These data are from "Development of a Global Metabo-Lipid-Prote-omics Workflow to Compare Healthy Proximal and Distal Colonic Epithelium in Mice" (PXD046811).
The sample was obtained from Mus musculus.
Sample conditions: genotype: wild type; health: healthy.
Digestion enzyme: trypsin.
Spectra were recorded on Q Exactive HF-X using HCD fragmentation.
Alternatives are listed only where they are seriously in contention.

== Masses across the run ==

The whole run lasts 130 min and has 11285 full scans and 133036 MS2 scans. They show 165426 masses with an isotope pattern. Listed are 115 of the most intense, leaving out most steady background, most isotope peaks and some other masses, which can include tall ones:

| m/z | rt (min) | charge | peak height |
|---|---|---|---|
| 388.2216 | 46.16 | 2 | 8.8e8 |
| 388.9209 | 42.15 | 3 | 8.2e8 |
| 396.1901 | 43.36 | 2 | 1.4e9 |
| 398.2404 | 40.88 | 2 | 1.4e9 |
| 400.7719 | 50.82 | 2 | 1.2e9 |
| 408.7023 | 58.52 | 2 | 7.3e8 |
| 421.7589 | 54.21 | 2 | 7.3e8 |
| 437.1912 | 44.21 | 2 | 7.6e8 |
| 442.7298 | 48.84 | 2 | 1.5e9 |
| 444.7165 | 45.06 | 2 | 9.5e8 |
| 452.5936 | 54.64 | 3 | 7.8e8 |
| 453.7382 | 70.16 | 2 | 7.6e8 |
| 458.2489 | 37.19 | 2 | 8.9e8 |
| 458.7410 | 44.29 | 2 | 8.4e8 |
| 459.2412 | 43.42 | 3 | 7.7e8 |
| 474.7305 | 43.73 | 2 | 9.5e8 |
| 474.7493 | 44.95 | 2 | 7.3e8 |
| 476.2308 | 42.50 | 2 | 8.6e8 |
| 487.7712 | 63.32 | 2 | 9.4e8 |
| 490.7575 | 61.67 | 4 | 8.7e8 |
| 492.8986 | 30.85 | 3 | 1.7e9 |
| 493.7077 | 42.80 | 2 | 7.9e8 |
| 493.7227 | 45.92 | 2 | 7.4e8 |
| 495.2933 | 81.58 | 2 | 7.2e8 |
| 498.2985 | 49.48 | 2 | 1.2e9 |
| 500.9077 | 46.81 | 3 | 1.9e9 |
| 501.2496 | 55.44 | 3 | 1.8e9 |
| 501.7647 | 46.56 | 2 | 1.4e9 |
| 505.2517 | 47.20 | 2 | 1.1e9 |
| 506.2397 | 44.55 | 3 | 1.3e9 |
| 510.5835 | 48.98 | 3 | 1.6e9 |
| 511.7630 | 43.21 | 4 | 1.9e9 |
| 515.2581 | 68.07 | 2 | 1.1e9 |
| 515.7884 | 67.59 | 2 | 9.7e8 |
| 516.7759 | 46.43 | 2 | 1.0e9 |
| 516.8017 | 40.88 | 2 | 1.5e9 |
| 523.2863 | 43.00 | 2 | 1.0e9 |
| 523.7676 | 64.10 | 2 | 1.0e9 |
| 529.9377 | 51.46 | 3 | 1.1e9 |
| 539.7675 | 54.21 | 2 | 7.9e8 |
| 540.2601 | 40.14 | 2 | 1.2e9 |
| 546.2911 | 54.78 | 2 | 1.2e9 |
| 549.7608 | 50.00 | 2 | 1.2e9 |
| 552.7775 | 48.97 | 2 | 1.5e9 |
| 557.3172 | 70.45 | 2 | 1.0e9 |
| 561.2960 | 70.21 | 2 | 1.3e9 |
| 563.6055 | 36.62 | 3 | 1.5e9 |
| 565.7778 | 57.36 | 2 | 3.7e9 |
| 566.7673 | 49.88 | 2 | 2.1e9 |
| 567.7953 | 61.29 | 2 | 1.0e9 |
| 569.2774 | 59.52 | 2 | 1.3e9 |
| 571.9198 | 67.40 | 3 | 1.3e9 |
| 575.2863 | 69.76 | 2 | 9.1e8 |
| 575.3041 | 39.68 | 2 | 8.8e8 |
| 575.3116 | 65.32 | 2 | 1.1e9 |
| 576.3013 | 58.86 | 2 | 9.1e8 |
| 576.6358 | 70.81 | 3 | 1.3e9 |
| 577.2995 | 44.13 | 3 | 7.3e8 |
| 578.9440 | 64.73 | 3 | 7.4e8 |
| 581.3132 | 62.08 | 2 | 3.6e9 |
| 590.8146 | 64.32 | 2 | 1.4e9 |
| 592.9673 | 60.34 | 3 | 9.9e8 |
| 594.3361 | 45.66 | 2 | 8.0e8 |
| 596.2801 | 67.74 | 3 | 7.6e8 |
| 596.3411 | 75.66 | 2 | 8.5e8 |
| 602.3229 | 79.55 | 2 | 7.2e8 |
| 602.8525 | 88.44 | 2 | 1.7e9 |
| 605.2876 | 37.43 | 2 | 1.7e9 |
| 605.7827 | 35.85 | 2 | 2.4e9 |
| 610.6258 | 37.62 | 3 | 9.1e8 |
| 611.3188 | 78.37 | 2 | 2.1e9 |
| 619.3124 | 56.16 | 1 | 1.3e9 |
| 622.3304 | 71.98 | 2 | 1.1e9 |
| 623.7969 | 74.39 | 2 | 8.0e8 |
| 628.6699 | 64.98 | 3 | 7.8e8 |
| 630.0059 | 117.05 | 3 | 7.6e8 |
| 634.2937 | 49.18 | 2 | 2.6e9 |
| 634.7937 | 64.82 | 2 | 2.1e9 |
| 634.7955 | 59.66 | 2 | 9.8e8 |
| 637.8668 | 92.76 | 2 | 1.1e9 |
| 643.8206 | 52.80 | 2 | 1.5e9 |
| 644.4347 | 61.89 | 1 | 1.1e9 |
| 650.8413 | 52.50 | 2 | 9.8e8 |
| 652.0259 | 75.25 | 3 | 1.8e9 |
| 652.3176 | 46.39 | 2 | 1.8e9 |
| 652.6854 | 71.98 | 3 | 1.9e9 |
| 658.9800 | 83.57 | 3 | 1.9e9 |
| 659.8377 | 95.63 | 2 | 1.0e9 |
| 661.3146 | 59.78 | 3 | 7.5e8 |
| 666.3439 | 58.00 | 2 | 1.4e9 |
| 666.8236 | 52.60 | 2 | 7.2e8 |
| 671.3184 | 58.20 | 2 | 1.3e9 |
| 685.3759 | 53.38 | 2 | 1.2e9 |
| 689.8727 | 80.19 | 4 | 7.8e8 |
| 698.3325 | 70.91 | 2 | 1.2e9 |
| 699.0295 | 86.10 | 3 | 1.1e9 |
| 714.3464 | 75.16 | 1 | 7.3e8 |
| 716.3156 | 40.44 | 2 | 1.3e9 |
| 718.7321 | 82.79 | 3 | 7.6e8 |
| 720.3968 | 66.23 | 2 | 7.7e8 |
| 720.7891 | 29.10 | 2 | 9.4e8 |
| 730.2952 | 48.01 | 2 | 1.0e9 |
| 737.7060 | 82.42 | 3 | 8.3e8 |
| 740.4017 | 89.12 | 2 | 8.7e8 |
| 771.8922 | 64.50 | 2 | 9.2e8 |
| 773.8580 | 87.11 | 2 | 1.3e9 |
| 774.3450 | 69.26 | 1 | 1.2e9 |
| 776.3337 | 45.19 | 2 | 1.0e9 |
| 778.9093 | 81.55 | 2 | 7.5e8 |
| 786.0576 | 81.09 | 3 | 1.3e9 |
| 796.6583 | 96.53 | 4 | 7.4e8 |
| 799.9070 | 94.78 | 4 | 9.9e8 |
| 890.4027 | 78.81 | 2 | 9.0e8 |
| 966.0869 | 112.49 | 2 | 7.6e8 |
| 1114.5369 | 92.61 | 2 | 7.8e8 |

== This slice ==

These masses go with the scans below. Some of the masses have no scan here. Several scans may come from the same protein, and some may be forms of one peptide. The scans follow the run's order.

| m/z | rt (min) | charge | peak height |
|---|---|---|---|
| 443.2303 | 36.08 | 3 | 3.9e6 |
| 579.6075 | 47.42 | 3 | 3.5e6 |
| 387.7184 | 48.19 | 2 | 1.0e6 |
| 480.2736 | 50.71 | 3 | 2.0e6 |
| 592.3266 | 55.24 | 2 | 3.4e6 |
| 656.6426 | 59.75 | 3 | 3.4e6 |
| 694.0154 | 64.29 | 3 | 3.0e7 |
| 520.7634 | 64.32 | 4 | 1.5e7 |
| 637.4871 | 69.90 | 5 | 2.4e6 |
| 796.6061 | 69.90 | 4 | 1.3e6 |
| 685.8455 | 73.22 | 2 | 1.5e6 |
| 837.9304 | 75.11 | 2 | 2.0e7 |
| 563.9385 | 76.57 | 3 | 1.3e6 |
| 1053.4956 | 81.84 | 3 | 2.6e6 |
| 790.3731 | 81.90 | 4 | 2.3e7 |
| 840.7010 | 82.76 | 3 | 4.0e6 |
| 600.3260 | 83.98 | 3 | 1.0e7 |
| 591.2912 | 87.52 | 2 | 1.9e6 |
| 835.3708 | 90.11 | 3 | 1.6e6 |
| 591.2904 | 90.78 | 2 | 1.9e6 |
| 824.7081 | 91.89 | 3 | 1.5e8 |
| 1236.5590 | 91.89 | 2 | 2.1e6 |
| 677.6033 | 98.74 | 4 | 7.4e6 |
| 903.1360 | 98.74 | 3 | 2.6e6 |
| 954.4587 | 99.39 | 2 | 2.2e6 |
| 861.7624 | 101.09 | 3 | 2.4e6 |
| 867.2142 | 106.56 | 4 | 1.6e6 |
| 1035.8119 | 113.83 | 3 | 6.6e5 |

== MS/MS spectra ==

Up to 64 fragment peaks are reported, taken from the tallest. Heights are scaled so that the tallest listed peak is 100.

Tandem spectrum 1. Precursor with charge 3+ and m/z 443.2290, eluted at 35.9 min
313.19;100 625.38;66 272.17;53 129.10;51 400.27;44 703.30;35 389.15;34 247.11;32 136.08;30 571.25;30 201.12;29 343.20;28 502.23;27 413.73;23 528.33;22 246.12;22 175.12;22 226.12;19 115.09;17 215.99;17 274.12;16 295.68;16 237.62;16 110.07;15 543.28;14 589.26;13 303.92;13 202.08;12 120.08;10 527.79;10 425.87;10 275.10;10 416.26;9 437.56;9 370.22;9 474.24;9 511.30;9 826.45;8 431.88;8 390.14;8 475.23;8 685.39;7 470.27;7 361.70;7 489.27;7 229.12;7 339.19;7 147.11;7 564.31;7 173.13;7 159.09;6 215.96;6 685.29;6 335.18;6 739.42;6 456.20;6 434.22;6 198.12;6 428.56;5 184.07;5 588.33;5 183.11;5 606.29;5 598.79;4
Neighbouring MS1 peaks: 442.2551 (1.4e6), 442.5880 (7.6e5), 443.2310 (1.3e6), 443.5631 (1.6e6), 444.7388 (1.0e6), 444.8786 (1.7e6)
Annotated peaks: y1 +R (175.12), y2 +P (272.17), y3 +K (400.27), y5 +PQ (625.38), y5++ (313.19), y6 +N (739.42), y6++ (370.22), y7 +S (826.45), y7++ (413.73), y8++ +I (470.27), b3 +QYD[Dehydrated] (389.15), b4 +I (502.23), b5 +S (589.26), b6 +N (703.30), y4-NH3 (511.30), y6-NH3++ (361.70), b2-H2O (274.12), b2-NH3 (275.10), b5-H2O (571.25), a4 (474.24), prec-NH3+++ (437.56), int. IS-CO (173.13), int. IS-H2O (183.11), int. SN-H2O (184.07), int. PQ-CO (198.12), int. IS (201.12), int. SN (202.08), int. PQ (226.12), immonium Y (136.08)
Sequence: QYD[Dehydrated]ISNPQKPR - 85% or another sequence or form - 15%

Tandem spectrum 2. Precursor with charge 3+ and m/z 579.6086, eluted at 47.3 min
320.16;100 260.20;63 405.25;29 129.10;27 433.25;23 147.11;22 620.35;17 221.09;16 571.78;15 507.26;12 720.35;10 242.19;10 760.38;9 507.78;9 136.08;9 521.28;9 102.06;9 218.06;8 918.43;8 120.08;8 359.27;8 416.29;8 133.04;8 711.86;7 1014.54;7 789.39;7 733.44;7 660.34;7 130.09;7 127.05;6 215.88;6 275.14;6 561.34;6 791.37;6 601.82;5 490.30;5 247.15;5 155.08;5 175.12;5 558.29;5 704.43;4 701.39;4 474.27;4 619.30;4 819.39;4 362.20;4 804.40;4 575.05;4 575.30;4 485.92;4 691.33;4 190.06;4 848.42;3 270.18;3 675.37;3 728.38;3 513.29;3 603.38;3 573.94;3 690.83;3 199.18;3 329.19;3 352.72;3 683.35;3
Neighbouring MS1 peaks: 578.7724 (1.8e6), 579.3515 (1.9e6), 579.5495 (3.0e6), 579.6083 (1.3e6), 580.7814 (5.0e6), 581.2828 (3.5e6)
Annotated peaks: y1 +R (175.12), y3 +GP (329.19), y6 +AM[Oxidation]K (675.37), y7 +E (804.40), y9 +PL (1014.54), y9++ (507.78), y10++ +T (558.29), y11++ +S (601.82), y12++ +Y (683.35), y13++ +G (711.86), y14++ +P (760.38), y14+++ (507.26), b2 +C[Carbamidomethyl]G (218.06), y14-CH4SO++ (728.38), a1 (133.04), a2 (190.06), prec-NH3+++ (573.94), immonium E (102.06), immonium Y (136.08)
Sequence: C[Carbamidomethyl]GPGYSTPLEAM[Oxidation]KGPR - 90%

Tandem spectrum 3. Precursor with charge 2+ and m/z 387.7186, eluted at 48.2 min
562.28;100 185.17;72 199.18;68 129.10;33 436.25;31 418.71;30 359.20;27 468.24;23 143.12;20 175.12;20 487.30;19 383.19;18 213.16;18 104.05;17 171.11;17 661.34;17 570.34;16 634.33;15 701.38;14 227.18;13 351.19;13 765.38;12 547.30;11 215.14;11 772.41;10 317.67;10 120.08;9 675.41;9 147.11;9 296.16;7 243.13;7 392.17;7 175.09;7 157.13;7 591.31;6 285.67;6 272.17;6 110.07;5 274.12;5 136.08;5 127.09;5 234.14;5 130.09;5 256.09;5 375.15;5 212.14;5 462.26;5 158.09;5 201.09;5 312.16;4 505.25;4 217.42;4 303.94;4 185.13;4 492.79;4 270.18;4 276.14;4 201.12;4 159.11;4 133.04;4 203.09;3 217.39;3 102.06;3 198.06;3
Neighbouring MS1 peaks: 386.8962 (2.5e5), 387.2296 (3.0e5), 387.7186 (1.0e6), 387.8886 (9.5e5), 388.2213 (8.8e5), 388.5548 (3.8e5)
Annotated peaks: y1 +R (175.12), y3 +C[Carbamidomethyl]G (392.17), y4 +L (505.25), y5 +G (562.28), y6 +V (661.34), b2 +LV (213.16), b3 +G (270.18), y1-NH3 (158.09), y3-NH3 (375.15), a2 (185.17), immonium C(cam) (133.04)
Sequence: LVGLC[Carbamidomethyl]GR - 99%
Another precursor seems to contribute: LIVAMM[Oxidation]KPSR [z=3] - b2 (227.18), y3 (359.20), y4 (487.30), y5 (634.33), y6 (765.38)

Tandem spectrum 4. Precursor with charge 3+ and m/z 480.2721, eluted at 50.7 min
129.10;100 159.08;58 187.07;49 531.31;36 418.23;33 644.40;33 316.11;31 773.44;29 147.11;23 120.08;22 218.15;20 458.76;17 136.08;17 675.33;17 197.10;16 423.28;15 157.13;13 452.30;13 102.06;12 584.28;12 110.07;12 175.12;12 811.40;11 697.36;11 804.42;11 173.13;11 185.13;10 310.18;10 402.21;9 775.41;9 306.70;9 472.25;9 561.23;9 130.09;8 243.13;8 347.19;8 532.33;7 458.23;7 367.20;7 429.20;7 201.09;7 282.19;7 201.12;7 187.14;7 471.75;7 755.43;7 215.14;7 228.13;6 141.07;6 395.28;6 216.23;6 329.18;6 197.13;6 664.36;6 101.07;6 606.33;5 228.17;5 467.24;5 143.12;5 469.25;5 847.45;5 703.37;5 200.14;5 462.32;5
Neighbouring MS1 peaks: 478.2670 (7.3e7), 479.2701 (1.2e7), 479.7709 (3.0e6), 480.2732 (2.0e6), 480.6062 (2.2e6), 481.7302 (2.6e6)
Annotated peaks: y1 +K (147.11), y2 +A (218.15), y4 +NH (469.25), y5 +D (584.28), y6 +L (697.36), y7 +N (811.40), y11++ (606.33), b2 +VK (228.17), y1-H2O (129.10), y1-NH3 (130.09), y2-H2O (200.14), y2-NH3 (201.12), immonium H (110.07)
Sequence: VKLSSLNLDNHAK - 90%
Another precursor seems to contribute: DAELIAEAK [z=2] - b2 (187.07), b3 (316.11), y3 (347.19), y4 (418.23), b4 (429.20), y5 (531.31), y6 (644.40), y7 (773.44)

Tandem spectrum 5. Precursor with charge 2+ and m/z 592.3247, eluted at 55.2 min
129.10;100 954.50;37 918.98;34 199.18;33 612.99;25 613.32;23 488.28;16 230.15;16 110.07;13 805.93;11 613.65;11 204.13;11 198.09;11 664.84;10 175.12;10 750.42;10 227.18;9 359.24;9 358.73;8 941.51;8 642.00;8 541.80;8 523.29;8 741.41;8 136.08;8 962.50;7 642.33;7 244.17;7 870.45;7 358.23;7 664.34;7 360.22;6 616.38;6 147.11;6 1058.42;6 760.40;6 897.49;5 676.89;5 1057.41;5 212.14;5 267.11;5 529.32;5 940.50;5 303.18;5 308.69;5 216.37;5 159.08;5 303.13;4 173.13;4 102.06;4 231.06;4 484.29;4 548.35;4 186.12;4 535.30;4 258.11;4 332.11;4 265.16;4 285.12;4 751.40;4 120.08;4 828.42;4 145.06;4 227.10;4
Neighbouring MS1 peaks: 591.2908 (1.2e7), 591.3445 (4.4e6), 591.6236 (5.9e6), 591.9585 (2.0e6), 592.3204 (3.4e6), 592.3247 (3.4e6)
Annotated peaks: y1 +K (147.11), y2 +G (204.13), y4 +GV (360.22), y5 +Y (523.29), y8 +GGI (750.42), y9 +F (897.49), y10 +G (954.50), y11++ +K (541.80), b2 +TK (230.15), y1-H2O (129.10), y2-H2O (186.12), b2-H2O (212.14), immonium F (120.08), immonium Y (136.08)
Sequence: TKGFGGIYGVGK - 90%

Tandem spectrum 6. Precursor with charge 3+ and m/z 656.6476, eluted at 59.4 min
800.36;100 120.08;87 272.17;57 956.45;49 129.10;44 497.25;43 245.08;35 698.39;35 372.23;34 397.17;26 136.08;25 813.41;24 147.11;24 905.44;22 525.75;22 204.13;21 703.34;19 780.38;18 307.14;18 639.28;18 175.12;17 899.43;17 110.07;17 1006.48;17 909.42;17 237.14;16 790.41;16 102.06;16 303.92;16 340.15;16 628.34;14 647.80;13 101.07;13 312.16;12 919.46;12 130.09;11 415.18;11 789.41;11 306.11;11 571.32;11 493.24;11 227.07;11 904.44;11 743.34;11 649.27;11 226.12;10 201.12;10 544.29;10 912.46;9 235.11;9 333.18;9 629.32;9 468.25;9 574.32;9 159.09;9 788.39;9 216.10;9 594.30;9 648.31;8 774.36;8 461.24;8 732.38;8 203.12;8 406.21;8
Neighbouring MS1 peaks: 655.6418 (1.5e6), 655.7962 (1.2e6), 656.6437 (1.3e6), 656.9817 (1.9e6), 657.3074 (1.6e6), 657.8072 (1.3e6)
Annotated peaks: y1 +K (147.11), y3 +PQ (372.23), y6 +PTQ (698.39), y7 +D (813.41), b4 (497.25), b5 +P (594.30), b6 +W (780.38), b7 +E (909.42), y1-H2O (129.10), y1-NH3 (130.09), immonium Q (101.07), immonium E (102.06), immonium W (159.09)
Sequence: RNPEPWEM[Oxidation]VDPTQPQK - 99%

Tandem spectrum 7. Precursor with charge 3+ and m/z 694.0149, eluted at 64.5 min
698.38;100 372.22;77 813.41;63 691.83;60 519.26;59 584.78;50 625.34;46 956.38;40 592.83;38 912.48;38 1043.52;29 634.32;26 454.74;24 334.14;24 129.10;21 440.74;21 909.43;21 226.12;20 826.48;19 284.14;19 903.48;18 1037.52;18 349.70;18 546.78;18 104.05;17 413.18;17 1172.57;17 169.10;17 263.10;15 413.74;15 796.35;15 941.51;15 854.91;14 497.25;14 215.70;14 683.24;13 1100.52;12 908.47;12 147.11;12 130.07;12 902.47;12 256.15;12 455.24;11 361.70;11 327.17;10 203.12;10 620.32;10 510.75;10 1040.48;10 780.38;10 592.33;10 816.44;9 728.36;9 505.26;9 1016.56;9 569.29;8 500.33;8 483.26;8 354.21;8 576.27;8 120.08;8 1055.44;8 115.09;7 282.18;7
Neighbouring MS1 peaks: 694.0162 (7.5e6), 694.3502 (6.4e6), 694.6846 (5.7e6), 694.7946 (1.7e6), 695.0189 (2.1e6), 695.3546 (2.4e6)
Relative to scan 6, the neutral mass is about 112.10 Da heavier. Recurring here: that scan's y1, y3, y6 and y7.
Annotated peaks: y1 +K (147.11), y3 +PQ (372.22), y6 +PTQ (698.38), y6++ (349.70), y7 +D (813.41), y8 +V (912.48), y9 +M (1043.52), y10 +E (1172.57), y12++ +PW (728.36), b5 (625.34), b6++ +P (361.70), b7 +W (908.47), b7++ (454.74), b8 +E (1037.52), b8++ (519.26), b9++ +M (584.78), b10++ +V (634.32), b11++ +D (691.83), b14++ +PTQ (854.91), y1-H2O (129.10), y3-H2O (354.21), y4-NH3 (483.26), b8-NH3++ (510.75), b9-NH3++ (576.27), int. QP (226.12), int. PW-CO (256.15), int. PW (284.14), int. PTQ (327.17), int. EPW (413.18), int. RNPE (497.25), immonium M (104.05)
Sequence: KRNPEPWEMVDPTQPQK - 99%
Another precursor seems to contribute: FDAVC[Carbamidomethyl]LTC[Carbamidomethyl]C[Carbamidomethyl]SR [z=2] - b2 (263.10), b3 (334.14), y6 (796.35), y7 (956.38), y8 (1055.44)

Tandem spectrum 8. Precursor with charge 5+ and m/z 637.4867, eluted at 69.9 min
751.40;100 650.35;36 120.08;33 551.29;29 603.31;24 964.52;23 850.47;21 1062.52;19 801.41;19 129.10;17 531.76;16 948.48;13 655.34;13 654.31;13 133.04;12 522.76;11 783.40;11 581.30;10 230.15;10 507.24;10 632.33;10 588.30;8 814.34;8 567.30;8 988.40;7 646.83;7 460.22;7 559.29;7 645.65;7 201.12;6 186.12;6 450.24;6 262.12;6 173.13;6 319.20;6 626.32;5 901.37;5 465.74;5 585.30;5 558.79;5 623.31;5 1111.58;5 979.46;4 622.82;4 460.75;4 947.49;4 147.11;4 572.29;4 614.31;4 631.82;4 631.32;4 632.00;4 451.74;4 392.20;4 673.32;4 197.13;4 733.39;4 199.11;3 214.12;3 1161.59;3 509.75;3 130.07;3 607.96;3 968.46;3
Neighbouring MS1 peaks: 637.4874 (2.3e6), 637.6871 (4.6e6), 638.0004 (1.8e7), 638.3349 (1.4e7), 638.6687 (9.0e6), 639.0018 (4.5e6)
Annotated peaks: y1 +K (147.11), y5 (507.24), y6 +F (654.31), y7 +C[Carbamidomethyl] (814.34), y8 +S (901.37), y9 +S (988.40), b16+++ (645.65), y1-H2O (129.10), y2-H2O (230.15), immonium F (120.08), immonium C(cam) (133.04)
Sequence: LPM[Oxidation]PYLKDELHHSGWNTC[Carbamidomethyl]SSC[Carbamidomethyl]FGDSTK - 90%
Another precursor seems to contribute: TKSTGGAPTFNVTVTMTAK [z=3] - y3 (319.20), y4 (450.24), y5 (551.29), b7 (603.31), y6 (650.35), y7 (751.40), b9 (801.41), y8 (850.47), b10 (948.48), y9 (964.52), b11 (1062.52), y10 (1111.58), b12 (1161.59)

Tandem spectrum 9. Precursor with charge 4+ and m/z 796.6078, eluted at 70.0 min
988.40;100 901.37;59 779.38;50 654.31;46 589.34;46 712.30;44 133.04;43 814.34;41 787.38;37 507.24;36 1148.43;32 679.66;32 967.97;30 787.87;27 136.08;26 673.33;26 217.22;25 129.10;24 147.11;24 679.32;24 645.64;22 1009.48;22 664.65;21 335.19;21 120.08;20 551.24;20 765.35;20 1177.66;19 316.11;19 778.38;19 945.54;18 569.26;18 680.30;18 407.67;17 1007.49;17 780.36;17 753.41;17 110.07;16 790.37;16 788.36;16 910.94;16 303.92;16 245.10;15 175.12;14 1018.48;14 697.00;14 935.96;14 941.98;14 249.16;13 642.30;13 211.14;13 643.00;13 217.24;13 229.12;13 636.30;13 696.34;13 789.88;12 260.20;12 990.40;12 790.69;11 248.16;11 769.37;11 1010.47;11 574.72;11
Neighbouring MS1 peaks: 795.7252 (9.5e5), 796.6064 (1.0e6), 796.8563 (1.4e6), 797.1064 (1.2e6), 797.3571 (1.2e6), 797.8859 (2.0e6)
The same neutral mass as scan 8, at another charge and at about the same time. Recurring here: that scan's b16+++, y1, y5, y6, y7, y8 and y9.
Annotated peaks: y1 +K (147.11), y2 +T (248.16), y3 +S (335.19), y5 +GD (507.24), y6 +F (654.31), y7 +C[Carbamidomethyl] (814.34), y7++ (407.67), y8 +S (901.37), y9 +S (988.40), y10 +C[Carbamidomethyl] (1148.43), y10++ (574.72), b2 +LP (211.14), b15++ (910.94), b16++ +N (967.97), b16+++ (645.64), b17++ +T (1018.48), b20+++ +C[Carbamidomethyl]SS (790.69), y1-H2O (129.10), y6-H2O (636.30), b17-H2O++ (1009.48), int. PM[Oxidation] (245.10), immonium H (110.07), immonium F (120.08), immonium C(cam) (133.04), immonium Y (136.08)
Sequence: LPM[Oxidation]PYLKDELHHSGWNTC[Carbamidomethyl]SSC[Carbamidomethyl]FGDSTK - 90%

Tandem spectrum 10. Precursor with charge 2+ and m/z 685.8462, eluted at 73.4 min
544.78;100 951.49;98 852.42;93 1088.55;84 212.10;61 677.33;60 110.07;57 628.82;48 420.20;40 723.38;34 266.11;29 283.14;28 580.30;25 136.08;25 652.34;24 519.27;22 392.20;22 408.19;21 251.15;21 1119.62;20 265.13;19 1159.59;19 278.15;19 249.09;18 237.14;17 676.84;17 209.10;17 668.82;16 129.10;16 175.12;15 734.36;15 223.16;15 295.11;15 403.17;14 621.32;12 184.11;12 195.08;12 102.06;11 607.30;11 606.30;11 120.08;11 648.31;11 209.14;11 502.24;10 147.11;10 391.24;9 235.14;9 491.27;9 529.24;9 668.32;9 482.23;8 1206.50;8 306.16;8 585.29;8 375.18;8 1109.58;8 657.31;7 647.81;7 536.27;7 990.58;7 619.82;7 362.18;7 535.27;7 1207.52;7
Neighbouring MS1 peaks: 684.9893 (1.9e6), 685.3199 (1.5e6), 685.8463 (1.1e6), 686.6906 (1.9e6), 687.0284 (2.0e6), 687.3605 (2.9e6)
Annotated peaks: y1 +R (175.12), y4 +YGS (482.23), y6 +GL (652.34), y7 +A (723.38), y8 +E (852.42), y9 +V (951.49), y10 +H (1088.55), y10++ (544.78), y11 +A (1159.59), y11++ (580.30), y12++ +P (628.82), b2 +NP (212.10), b3 +A (283.14), b4 +H (420.20), b5 +V (519.27), b6 +E (648.31), y12-H2O++ (619.82), b2-NH3 (195.08), b3-H2O (265.13), b3-NH3 (266.11), b4-NH3 (403.17), b5-NH3 (502.24), a2 (184.11), a4 (392.20), a5 (491.27), prec-H2O++ (676.84), prec-NH3++ (677.33), int. AH (209.10), int. HV-CO (209.14), int. HV (237.14), int. PAH (306.16), immonium E (102.06), immonium H (110.07), immonium Y (136.08)
Sequence: NPAHVEAGLYGSR - 99%

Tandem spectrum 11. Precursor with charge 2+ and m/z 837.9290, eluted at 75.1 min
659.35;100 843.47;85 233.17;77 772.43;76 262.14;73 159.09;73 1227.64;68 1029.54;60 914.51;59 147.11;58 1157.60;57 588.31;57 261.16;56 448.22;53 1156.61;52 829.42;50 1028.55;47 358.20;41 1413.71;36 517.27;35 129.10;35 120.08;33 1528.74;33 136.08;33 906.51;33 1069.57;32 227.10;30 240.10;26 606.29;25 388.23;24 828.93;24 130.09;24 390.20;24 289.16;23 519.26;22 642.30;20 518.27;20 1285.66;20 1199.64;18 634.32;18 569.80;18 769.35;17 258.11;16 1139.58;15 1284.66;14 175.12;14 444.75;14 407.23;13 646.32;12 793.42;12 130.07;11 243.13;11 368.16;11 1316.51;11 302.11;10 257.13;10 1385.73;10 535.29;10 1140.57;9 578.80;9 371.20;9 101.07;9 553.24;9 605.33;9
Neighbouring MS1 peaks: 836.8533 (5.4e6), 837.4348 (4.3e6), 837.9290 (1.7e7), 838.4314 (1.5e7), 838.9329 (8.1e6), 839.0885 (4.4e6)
Annotated peaks: y1 +K (147.11), y2 +D (262.14), y3 +W (448.22), y4 +A (519.26), y5 +S (606.29), y6 +Y (769.35), b7 (793.42), b8 +L (906.51), b9 +Y (1069.57), b9++ (535.29), b10 +S (1156.61), b10++ (578.80), b11 +A (1227.64), b12 +W (1413.71), b13 +D (1528.74), y1-H2O (129.10), y1-NH3 (130.09), b5-NH3 (588.31), b8-H2O++ (444.75), b10-NH3 (1139.58), b10-H2O++ (569.80), b11-H2O++ (605.33), a11 (1199.64), a12 (1385.73), prec-H2O++ (828.93), prec-NH3++ (829.42), int. WD (302.11), immonium Y (136.08), immonium W (159.09)
Sequence: RLYATTSLYSAWDK - 98%
Another precursor seems to contribute: FLEQQNAALAAEVNR [z=2] - y1 (175.12), b2 (261.16), y2 (289.16), y3 (388.23), b3 (390.20), y4 (517.27), b5 (646.32), y6 (659.35), y7 (772.43), y8 (843.47), y9 (914.51), y10 (1028.55), b11 (1157.60), y12 (1284.66)

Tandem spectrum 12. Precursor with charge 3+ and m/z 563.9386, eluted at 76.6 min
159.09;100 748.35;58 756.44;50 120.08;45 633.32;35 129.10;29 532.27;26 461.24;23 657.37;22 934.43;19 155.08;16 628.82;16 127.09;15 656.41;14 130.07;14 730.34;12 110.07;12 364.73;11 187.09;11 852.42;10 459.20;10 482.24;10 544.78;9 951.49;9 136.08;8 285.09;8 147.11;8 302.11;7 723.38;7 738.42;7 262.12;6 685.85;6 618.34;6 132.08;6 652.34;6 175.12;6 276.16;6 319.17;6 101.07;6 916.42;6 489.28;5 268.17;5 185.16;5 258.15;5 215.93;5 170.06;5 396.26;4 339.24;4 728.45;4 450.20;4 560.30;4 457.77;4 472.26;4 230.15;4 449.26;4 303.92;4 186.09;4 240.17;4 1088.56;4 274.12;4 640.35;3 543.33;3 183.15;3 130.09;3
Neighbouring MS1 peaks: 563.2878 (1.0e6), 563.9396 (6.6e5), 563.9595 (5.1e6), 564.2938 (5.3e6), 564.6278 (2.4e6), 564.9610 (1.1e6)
Relative to scan 10, this peptide measures about 319.12 Da heavier. Recurring here: scan 10's y4, y6, y7, y8, y9, y10, y10++ and y12++.
Annotated peaks: y1 +R (175.12), y3 +GS (319.17), y4 +Y (482.24), y6 +GL (652.34), y7 +A (723.38), y8 +E (852.42), y9 +V (951.49), y10 +H (1088.56), y10++ (544.78), y12++ +PA (628.82), y13++ +N (685.85), b3-H2O (302.11), immonium H (110.07), immonium F (120.08), immonium Y (136.08)
Sequence: DGFNPAHVEAGLYGSR - 99%
Another precursor seems to contribute: GPIKFNVWDTAGQEK [z=3] - y1 (147.11), b2 (155.08), b3 (268.17), y2 (276.16), b4 (396.26), y4 (461.24), y5 (532.27), b5 (543.33), y6 (633.32), b6 (657.37), y7 (748.35), b7 (756.44), y8 (934.43)

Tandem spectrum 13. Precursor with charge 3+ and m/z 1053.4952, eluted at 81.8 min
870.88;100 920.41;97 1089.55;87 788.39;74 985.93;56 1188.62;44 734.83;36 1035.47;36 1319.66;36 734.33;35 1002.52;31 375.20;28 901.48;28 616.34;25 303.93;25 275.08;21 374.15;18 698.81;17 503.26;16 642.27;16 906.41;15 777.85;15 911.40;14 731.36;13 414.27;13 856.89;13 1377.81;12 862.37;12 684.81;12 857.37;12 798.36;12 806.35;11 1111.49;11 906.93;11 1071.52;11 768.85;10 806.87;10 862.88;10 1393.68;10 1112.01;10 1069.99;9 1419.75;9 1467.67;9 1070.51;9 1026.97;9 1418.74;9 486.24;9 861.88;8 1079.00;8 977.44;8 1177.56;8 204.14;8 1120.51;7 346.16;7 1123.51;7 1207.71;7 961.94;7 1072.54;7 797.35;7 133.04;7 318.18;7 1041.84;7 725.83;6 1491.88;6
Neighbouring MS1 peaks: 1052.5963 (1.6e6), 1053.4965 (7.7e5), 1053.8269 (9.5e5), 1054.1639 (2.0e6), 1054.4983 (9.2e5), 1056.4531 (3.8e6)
Annotated peaks: y2 +GK (204.14), y3 +N (318.18), y4 +G (375.20), y5 +Q (503.26), y6 +L (616.34), y7 +D (731.36), y8 +G (788.39), y9 +L (901.48), y10 +T (1002.52), y11 +S (1089.55), y12 +V (1188.62), y13 +M (1319.66), y14 +V (1418.74), b2 +C[Carbamidomethyl]N (275.08), b3 +V (374.15), b7 (798.36), b10 +TSH (1123.51), b11++ +C[Carbamidomethyl] (642.27), b12++ +L (698.81), b13++ +A (734.33), b14++ +S (777.85), b15++ +G (806.35), b16++ +E (870.88), b17++ +V (920.41), b18++ +M (985.93), b19++ +V (1035.47), y11-NH3 (1072.54), b13-NH3++ (725.83), b14-H2O++ (768.85), b15-H2O++ (797.35), b16-H2O++ (861.88), b16-NH3++ (862.37), b17-H2O++ (911.40), b20-H2O++ (1069.99), b21-H2O++ (1120.51), a1 (133.04), a3 (346.16), b13++ isotope (734.83), y14 isotope (1419.75)
Sequence: C[Carbamidomethyl]NVSSLHTSHC[Carbamidomethyl]LASGEVMVSTLGDLQGNGK - 99%

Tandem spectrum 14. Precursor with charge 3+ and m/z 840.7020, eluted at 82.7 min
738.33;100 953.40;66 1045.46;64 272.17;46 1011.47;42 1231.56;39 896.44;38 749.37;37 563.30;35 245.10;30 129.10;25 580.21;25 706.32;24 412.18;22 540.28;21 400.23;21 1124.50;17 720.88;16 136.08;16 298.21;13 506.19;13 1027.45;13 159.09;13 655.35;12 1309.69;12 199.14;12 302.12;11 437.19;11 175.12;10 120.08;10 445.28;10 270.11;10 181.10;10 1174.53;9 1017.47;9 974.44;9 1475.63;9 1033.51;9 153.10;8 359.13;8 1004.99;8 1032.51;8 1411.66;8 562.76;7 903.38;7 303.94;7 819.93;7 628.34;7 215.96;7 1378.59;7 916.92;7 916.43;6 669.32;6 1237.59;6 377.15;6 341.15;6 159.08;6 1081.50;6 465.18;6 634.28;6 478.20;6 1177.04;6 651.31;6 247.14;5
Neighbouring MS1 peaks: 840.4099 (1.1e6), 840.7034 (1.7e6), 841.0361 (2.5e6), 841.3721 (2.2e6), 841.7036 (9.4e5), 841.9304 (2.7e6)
Annotated peaks: y1 +R (175.12), y2 +P (272.17), y3 +Q (400.23), y4 +Y (563.30), y5 +W (749.37), y6 +F (896.44), y7 +D (1011.47), y8 +Y (1174.53), y9 +G (1231.56), y10 +M[Oxidation] (1378.59), y11 +P (1475.63), y11++ (738.33), b2 +GT (159.08), b3 +W[Dioxidation] (377.15), b4 +E (506.19), b5 +K (634.28), b8 +PGD (903.38), b10 +AA (1045.46), y11-CH4SO++ (706.32), b3-H2O (359.13), b10-H2O (1027.45), b11-H2O (1124.50), b11-H2O++ (562.76), a4 (478.20), a10 (1017.47), int. PM[Oxidation] (245.10), int. PGD (270.11), int. PM[Oxidation]G (302.12), int. PGDA (341.15), int. PGDAA (412.18), int. PM[Oxidation]GY (465.18), int. PM[Oxidation]GYD (580.21), immonium F (120.08), immonium Y (136.08), immonium W (159.09)
Sequence: GTW[Dioxidation]EKPGDAAPM[Oxidation]GYDFWYQPR - 80% or GTW[Dioxidation]EKPGDAAP[Oxidation]MGYDFWYQPR - 10%

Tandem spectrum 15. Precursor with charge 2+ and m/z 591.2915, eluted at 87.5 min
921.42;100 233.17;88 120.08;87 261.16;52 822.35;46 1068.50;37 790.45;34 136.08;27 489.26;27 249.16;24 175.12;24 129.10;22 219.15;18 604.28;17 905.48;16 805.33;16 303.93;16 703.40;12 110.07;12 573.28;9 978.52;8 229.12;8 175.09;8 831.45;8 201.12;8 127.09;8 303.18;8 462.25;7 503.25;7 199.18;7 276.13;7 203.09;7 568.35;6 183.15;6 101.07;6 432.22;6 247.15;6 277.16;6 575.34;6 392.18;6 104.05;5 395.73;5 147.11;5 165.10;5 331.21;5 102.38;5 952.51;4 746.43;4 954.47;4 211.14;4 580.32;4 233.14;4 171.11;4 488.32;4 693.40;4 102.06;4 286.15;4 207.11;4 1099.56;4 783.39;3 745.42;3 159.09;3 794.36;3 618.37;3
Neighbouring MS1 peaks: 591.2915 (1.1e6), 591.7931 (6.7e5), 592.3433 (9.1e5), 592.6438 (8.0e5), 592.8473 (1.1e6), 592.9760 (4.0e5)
Annotated peaks: y1 +R (175.12), y2 +Q (303.18), y3 +W (489.26), y4 +D (604.28), y5 +W[Dioxidation] (822.35), y6 +V (921.42), y7 +F (1068.50), b2 +IF (261.16), y2-NH3 (286.15), y5-NH3 (805.33), a2 (233.17), int. FV-CO (219.15), int. FV (247.15), immonium Q (101.07), immonium F (120.08), immonium W (159.09)
Sequence: IFVW[Dioxidation]DWQR - 90%

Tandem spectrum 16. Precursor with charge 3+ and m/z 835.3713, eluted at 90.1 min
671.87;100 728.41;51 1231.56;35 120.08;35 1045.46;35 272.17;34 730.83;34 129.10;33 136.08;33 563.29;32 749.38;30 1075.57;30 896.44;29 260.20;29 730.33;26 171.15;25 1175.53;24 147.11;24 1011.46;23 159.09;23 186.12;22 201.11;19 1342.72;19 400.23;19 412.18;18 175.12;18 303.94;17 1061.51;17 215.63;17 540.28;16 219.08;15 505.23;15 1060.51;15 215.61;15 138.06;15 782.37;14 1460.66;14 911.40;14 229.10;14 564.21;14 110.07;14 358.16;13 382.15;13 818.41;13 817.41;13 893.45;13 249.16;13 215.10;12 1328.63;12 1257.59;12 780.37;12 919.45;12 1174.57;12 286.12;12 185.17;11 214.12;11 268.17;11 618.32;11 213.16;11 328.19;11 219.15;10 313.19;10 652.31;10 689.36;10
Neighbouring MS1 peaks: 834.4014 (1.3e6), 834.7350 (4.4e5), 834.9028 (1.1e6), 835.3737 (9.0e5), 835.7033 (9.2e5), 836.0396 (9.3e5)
Annotated peaks: y1 +R (175.12), y2 +P (272.17), y3 +Q (400.23), y4 +Y (563.29), y5 +W (749.38), y6 +F (896.44), y7 +D (1011.46), y9 +GY (1231.56), y11++ +PM (730.33), b10 (1045.46), int. PMG (286.12), int. PGDAA (412.18), int. PMGYD (564.21), immonium F (120.08), immonium Y (136.08), immonium W (159.09), y11++ isotope (730.83)
Sequence: GTW[Dioxidation]EKPGDAAPMGYDFWYQPR - 35% or another sequence or form - 65%

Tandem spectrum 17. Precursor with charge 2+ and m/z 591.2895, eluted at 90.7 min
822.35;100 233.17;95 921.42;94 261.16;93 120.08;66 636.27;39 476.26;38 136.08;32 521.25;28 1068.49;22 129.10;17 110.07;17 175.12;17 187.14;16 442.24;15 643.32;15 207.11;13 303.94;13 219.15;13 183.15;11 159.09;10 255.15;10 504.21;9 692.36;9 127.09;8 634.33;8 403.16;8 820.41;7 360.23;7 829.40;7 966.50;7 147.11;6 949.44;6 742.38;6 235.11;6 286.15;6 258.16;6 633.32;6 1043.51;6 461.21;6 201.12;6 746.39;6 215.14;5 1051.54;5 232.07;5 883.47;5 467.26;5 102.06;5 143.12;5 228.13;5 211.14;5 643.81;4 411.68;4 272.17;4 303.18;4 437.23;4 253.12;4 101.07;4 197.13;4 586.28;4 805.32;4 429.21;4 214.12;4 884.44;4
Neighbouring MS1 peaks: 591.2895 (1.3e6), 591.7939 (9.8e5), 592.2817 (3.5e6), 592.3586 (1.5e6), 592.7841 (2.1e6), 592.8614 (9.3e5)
Same precursor as scan 15, but 3 min later. A modification may sit on another residue here, which would move the fragments between the two sites. Shared peaks include that scan's b2, y1, y2, y5, y6 and y7.
Annotated peaks: y1 +R (175.12), y2 +Q (303.18), y3 +W[Dioxidation] (521.25), y4 +D (636.27), y5 +W (822.35), y5++ (411.68), y6 +V (921.42), y6++ (461.21), y7 +F (1068.49), b2 +IF (261.16), b3 +V (360.23), y2-NH3 (286.15), y5-NH3 (805.32), y5-NH3++ (403.16), b5-H2O (643.32), a2 (233.17), immonium Q (101.07), immonium F (120.08), immonium W (159.09)
Sequence: IFVWDW[Dioxidation]QR - 90%

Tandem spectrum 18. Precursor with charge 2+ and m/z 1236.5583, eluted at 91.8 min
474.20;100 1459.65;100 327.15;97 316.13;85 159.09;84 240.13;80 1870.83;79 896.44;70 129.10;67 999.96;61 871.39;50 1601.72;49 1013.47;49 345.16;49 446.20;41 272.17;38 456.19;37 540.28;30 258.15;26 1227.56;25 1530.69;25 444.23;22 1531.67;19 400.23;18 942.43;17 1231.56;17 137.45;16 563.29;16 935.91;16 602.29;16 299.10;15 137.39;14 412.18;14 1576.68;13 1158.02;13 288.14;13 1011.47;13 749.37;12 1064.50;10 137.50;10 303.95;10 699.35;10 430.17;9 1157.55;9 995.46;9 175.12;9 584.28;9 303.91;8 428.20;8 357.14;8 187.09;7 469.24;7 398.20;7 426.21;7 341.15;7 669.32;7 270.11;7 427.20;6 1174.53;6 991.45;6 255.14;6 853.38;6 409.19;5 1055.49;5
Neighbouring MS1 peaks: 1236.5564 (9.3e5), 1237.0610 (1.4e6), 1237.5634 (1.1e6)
Annotated peaks: y1 +R (175.12), y2 +P (272.17), y3 +Q (400.23), y4 +Y (563.29), y5 +W (749.37), y6 +F (896.44), y7 +D (1011.47), y8 +Y (1174.53), y9 +G (1231.56), y11 +PM (1459.65), y12 +A (1530.69), y13 +A (1601.72), y16 +PGD (1870.83), y16++ (935.91), y17++ +K (999.96), b3 +GTW (345.16), b4 +E (474.20), b5 +K (602.29), b6 +P (699.35), b8 +GD (871.39), b9 +A (942.43), b10 +A (1013.47), b15 (1576.68), y2-NH3 (255.14), y17-NH3++ (991.45), y18-H2O++ (1055.49), b3-H2O (327.15), b4-H2O (456.19), b5-H2O (584.28), b8-H2O (853.38), b10-H2O (995.46), a4 (446.20), prec-H2O++ (1227.56), int. AAP (240.13), int. EK (258.15), int. PGD (270.11), int. TW (288.14), int. WE (316.13), int. PGDA (341.15), int. KPGD (398.20), int. PGDAA (412.18), int. WEK-H2O (426.21), int. WEK (444.23), immonium W (159.09)
Sequence: GTWEKPGDAAPMGYDFWYQPR - 99%

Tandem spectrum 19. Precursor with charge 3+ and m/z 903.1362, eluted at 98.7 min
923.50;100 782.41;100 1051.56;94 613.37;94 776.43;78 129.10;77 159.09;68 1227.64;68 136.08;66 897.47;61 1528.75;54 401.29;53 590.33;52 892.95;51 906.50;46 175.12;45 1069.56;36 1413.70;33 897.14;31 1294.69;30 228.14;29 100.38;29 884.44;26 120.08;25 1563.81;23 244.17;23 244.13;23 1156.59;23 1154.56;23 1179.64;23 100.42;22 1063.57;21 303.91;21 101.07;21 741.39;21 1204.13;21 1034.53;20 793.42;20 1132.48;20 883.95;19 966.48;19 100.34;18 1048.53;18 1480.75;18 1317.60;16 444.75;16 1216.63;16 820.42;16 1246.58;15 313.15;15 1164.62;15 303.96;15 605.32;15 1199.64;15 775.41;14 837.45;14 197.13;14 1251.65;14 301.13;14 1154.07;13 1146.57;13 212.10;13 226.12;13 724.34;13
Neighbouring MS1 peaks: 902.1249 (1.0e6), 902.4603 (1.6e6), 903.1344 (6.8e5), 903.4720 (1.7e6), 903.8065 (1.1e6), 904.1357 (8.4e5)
Compared with scan 11, this peptide measures about 1032.54 Da heavier. Recurring here: that scan's b7, b8, b9, b10, b11, b12 and b13. Moved by the same mass: that scan's y1 to 1179.64 (y9 here), y2 to 1294.69 (y10 here), y3 to 1480.75 (y11 here).
Annotated peaks: y1 +R (175.12), y3 +LI (401.29), y5 +PD (613.37), y6 +Y (776.43), y7 +F (923.50), y8 +Q (1051.56), y9 +K (1179.64), y9++ (590.33), y10 +D (1294.69), y11 +W (1480.75), b7 (793.42), b8 +L (906.50), b9 +Y (1069.56), b10 +S (1156.59), b11 +A (1227.64), b12 +W (1413.70), b13 +D (1528.75), b15++ +KQ (892.95), b16++ +F (966.48), b19++ +YPD (1154.07), y8-NH3 (1034.53), b7-H2O (775.41), b8-H2O++ (444.75), b11-H2O++ (605.32), b14-NH3++ (820.42), b15-H2O++ (883.95), b15-NH3++ (884.44), a11 (1199.64), prec-H2O+++ (897.14), prec-NH3+++ (897.47), int. DK (244.13), immonium Q (101.07), immonium F (120.08), immonium Y (136.08), immonium W (159.09)
Sequence: RLYATTSLYSAWDKQFYPDLIR - 99%

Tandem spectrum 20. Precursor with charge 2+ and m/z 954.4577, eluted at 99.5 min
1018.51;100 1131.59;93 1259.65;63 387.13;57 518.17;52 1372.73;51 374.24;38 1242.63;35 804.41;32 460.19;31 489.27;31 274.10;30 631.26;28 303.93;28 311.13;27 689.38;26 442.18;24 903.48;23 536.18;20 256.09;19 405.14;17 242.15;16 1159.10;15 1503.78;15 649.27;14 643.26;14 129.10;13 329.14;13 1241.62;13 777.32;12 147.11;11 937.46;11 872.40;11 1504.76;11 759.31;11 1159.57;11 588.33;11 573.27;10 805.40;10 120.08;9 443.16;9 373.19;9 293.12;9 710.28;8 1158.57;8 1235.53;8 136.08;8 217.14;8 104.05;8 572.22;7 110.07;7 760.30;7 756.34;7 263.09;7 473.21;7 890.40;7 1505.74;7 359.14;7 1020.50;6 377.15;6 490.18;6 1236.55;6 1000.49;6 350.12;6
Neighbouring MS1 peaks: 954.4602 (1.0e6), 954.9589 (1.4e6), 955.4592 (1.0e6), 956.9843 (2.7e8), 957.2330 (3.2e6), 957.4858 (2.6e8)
Annotated peaks: y1 +K (147.11), y4 +GGL (374.24), y5 +N[Deamidated] (489.27), y6 +V (588.33), y7 +T (689.38), y8 +D (804.41), y9 +V (903.48), y10 +D (1018.51), y11 +I (1131.59), y12 +Q (1259.65), y13 +L (1372.73), y14 +M (1503.78), b3 +EGS (274.10), b4 +M (405.14), b5 +M (536.18), b6 +L (649.27), b7 +Q (777.32), b8 +I (890.40), y1-H2O (129.10), y10-H2O (1000.49), y12-H2O (1241.62), y12-NH3 (1242.63), b3-H2O (256.09), b4-H2O (387.13), b5-H2O (518.17), b6-H2O (631.26), b7-H2O (759.31), b7-NH3 (760.30), b8-H2O (872.40), a4 (377.15), int. LQ (242.15), int. MM (263.09), int. VN[Deamidated]GG (329.14), int. SMM (350.12), int. MLQ (373.19), immonium M (104.05)
Sequence: EGSMMLQIDVDTVN[Deamidated]GGLK - 99%

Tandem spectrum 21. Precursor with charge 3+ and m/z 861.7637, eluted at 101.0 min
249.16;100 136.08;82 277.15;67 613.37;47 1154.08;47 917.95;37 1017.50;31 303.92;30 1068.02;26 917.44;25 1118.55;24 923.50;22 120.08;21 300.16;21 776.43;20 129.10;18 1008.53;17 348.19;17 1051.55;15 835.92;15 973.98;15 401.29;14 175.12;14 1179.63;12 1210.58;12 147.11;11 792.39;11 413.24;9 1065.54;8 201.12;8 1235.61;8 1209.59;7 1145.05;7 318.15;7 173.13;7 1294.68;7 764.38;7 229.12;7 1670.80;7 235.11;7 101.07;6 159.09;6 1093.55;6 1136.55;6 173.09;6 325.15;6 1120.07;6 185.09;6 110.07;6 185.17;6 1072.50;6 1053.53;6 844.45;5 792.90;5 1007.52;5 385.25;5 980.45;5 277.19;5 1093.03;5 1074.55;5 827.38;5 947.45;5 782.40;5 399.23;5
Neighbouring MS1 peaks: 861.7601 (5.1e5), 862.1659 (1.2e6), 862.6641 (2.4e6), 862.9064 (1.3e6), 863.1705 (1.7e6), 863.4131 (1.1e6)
Relative to scan 19, the neutral mass is about 124.12 Da lighter. Recurring here: scan 19's y1, y3, y5, y6, y7, y8, y9 and y10.
Annotated peaks: y1 +R (175.12), y3 +LI (401.29), y5 +PD (613.37), y6 +Y (776.43), y7 +F (923.50), y8 +Q (1051.55), y9 +K (1179.63), y10 +D (1294.68), y12++ +AW[Dioxidation] (792.39), y13 +S (1670.80), y13++ (835.92), y14++ +Y (917.44), y15++ +L (973.98), y16++ +S (1017.50), y17++ +T (1068.02), y18++ +T (1118.55), y19++ +A (1154.08), y20++ +Y (1235.61), b2 +LY (277.15), b3 +A (348.19), y19-H2O++ (1145.05), b10-H2O (1053.53), a2 (249.16), int. AT (173.09), int. SL-CO (173.13), int. SL (201.12), int. DL (229.12), int. YA (235.11), immonium Q (101.07), immonium F (120.08), immonium Y (136.08), immonium W (159.09), y14++ isotope (917.95)
Sequence: LYATTSLYSAW[Dioxidation]DKQFYPDLIR - 90%

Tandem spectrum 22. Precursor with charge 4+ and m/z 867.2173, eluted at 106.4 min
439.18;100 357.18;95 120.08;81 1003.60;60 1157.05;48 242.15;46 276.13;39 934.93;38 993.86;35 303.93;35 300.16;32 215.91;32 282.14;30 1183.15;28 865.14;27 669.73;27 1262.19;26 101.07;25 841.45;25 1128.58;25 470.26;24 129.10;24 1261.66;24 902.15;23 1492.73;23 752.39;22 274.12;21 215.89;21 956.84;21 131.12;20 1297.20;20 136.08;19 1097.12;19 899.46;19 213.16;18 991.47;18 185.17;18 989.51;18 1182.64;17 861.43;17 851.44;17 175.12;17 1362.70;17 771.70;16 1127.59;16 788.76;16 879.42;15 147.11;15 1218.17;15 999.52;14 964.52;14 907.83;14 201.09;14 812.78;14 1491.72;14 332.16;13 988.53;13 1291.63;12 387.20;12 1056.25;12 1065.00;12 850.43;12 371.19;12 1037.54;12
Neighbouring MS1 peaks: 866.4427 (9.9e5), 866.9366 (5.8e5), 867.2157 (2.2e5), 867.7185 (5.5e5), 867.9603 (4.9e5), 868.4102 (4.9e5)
Annotated peaks: y1 +R (175.12), y8 (988.53), y17++ (1003.60), y21++ (1182.64), y21+++ (788.76), y22++ +A (1218.17), y23++ +S (1261.66), y23+++ (841.45), y24++ +A (1297.20), y24+++ (865.14), y25+++ +Q (907.83), y26+++ +F (956.84), y27+++ +Q (999.52), y29+++ +GL (1056.25), b2 +[Acetyl]-AS (201.09), b3 +V (300.16), b4 +G (357.18), b5 +L (470.26), b3-H2O (282.14), immonium Q (101.07), immonium F (120.08), y21++ isotope (1183.15)
Sequence: [Acetyl]-ASVGLQFQASAGDADPQSRPLLLLGQLQHLHR - 90%

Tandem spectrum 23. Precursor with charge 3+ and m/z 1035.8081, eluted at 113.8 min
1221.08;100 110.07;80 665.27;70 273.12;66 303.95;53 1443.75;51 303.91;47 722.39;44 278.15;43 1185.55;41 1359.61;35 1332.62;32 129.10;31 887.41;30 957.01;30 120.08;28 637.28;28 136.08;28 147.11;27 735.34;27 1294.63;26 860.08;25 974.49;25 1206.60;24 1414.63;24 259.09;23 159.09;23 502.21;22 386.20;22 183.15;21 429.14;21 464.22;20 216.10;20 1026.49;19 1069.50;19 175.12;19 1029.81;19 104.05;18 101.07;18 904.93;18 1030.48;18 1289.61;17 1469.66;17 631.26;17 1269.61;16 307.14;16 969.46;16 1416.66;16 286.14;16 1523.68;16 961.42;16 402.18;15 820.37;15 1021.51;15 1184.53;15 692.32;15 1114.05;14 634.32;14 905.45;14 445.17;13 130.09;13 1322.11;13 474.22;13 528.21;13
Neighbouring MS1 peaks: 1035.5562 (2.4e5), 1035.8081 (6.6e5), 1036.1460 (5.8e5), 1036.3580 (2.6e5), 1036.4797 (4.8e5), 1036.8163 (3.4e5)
Annotated peaks: y1 +K (147.11), y2 +M (278.15), y4 +AD (464.22), y6 +AV (634.32), y9 +FTS (969.46), y11 +SE (1185.55), y12 +F (1332.62), y13 +H (1469.66), y13++ (735.34), y16++ +PEL (904.93), y21++ (1221.08), y22++ +H (1289.61), b4 (429.14), b5 +V (528.21), b6 +H (665.27), b9 +PLV (974.49), b13 (1523.68), b15++ +LH (887.41), b25++ (1414.63), y1-H2O (129.10), y1-NH3 (130.09), a6 (637.28), prec-H2O+++ (1029.81), int. GDL (286.14), immonium M (104.05), immonium H (110.07), immonium F (120.08), immonium Y (136.08)
Sequence: C[Pyro-carbamidomethyl]GDLVHPLVYC[Carbamidomethyl]PELHFSEFTSAVADMK - 70% or another sequence or form - 30%

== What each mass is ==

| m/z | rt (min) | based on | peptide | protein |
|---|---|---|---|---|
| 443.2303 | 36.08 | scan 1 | QYD[Dehydrated]ISNPQKPR | Selenbp1 (or a close relative) |
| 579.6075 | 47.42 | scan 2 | C[Carbamidomethyl]GPGYSTPLEAM[Oxidation]KGPR | Selenbp1 |
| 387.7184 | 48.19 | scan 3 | LVGLC[Carbamidomethyl]GR | Vrk3 |
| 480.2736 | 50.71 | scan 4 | VKLSSLNLDNHAK | Mrps35 |
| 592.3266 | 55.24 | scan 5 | TKGFGGIYGVGK | Npepl1 |
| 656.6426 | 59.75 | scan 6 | RNPEPWEM[Oxidation]VDPTQPQK | Nmes1 |
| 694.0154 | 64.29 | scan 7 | KRNPEPWEMVDPTQPQK | Nmes1 |
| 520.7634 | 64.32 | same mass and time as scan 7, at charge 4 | KRNPEPWEMVDPTQPQK | Nmes1 |
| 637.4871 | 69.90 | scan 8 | LPM[Oxidation]PYLKDELHHSGWNTC[Carbamidomethyl]SSC[Carbamidomethyl]FGDSTK | Selenbp1 (or a close relative) |
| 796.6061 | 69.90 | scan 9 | LPM[Oxidation]PYLKDELHHSGWNTC[Carbamidomethyl]SSC[Carbamidomethyl]FGDSTK | Selenbp1 (or a close relative) |
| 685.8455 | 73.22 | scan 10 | NPAHVEAGLYGSR | Selenbp1 (or a close relative) |
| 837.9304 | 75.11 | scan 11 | RLYATTSLYSAWDK | Selenbp1 |
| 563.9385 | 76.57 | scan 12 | DGFNPAHVEAGLYGSR | Selenbp1 (or a close relative) |
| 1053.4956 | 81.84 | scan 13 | C[Carbamidomethyl]NVSSLHTSHC[Carbamidomethyl]LASGEVMVSTLGDLQGNGK | Selenbp1 |
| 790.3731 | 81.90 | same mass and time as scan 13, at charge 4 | C[Carbamidomethyl]NVSSLHTSHC[Carbamidomethyl]LASGEVMVSTLGDLQGNGK | Selenbp1 |
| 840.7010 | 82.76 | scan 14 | GTW[Dioxidation]EKPGDAAPM[Oxidation]GYDFWYQPR (site uncertain) | Selenbp1 |
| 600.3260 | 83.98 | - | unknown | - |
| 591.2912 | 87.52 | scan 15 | IFVW[Dioxidation]DWQR | Selenbp1 (or a close relative) |
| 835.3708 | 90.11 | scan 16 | GTW[Dioxidation]EKPGDAAPMGYDFWYQPR (only a guess) | Selenbp1, if the peptide is right |
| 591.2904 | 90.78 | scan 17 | IFVWDW[Dioxidation]QR | Selenbp1 (or a close relative) |
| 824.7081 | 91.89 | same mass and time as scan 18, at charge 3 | GTWEKPGDAAPMGYDFWYQPR | Selenbp1 |
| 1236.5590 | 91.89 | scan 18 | GTWEKPGDAAPMGYDFWYQPR | Selenbp1 |
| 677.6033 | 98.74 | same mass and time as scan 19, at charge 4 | RLYATTSLYSAWDKQFYPDLIR | Selenbp1 |
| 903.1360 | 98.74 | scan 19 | RLYATTSLYSAWDKQFYPDLIR | Selenbp1 |
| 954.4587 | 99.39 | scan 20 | EGSMMLQIDVDTVN[Deamidated]GGLK | Selenbp1 |
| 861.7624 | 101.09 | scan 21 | LYATTSLYSAW[Dioxidation]DKQFYPDLIR | Selenbp1 |
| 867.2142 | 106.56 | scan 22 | [Acetyl]-ASVGLQFQASAGDADPQSRPLLLLGQLQHLHR | Npepl1 |
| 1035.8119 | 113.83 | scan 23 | C[Pyro-carbamidomethyl]GDLVHPLVYC[Carbamidomethyl]PELHFSEFTSAVADMK (uncertain) | Npepl1, if the peptide is right |

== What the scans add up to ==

- Scans 1, 2, 8, 9, 10, 11, 12, 13, 14, 15, 17, 18, 19, 20 and 21: 12 peptides of Methanethiol oxidase (Selenbp1, P17563). These scans cover residues 8-23, 63-89, 131-160, 175-195, 212-235, 334-344 and 398-437 of its 472 residues. 5 of the peptides could also come from a close relative. Scan 16 may belong here too.
- Scans 5 and 22: 2 peptides of Probable aminopeptidase NPEPL1 (Npepl1, Q6NSR8). These scans cover residues 2-33 and 222-233 of its 524 residues. Scan 23 may belong here too.
- Scans 6 and 7: 2 peptides of Normal mucosa of esophagus-specific gene 1 protein (Nmes1, Q810Q5). These scans cover residues 45-61 of its 83 residues.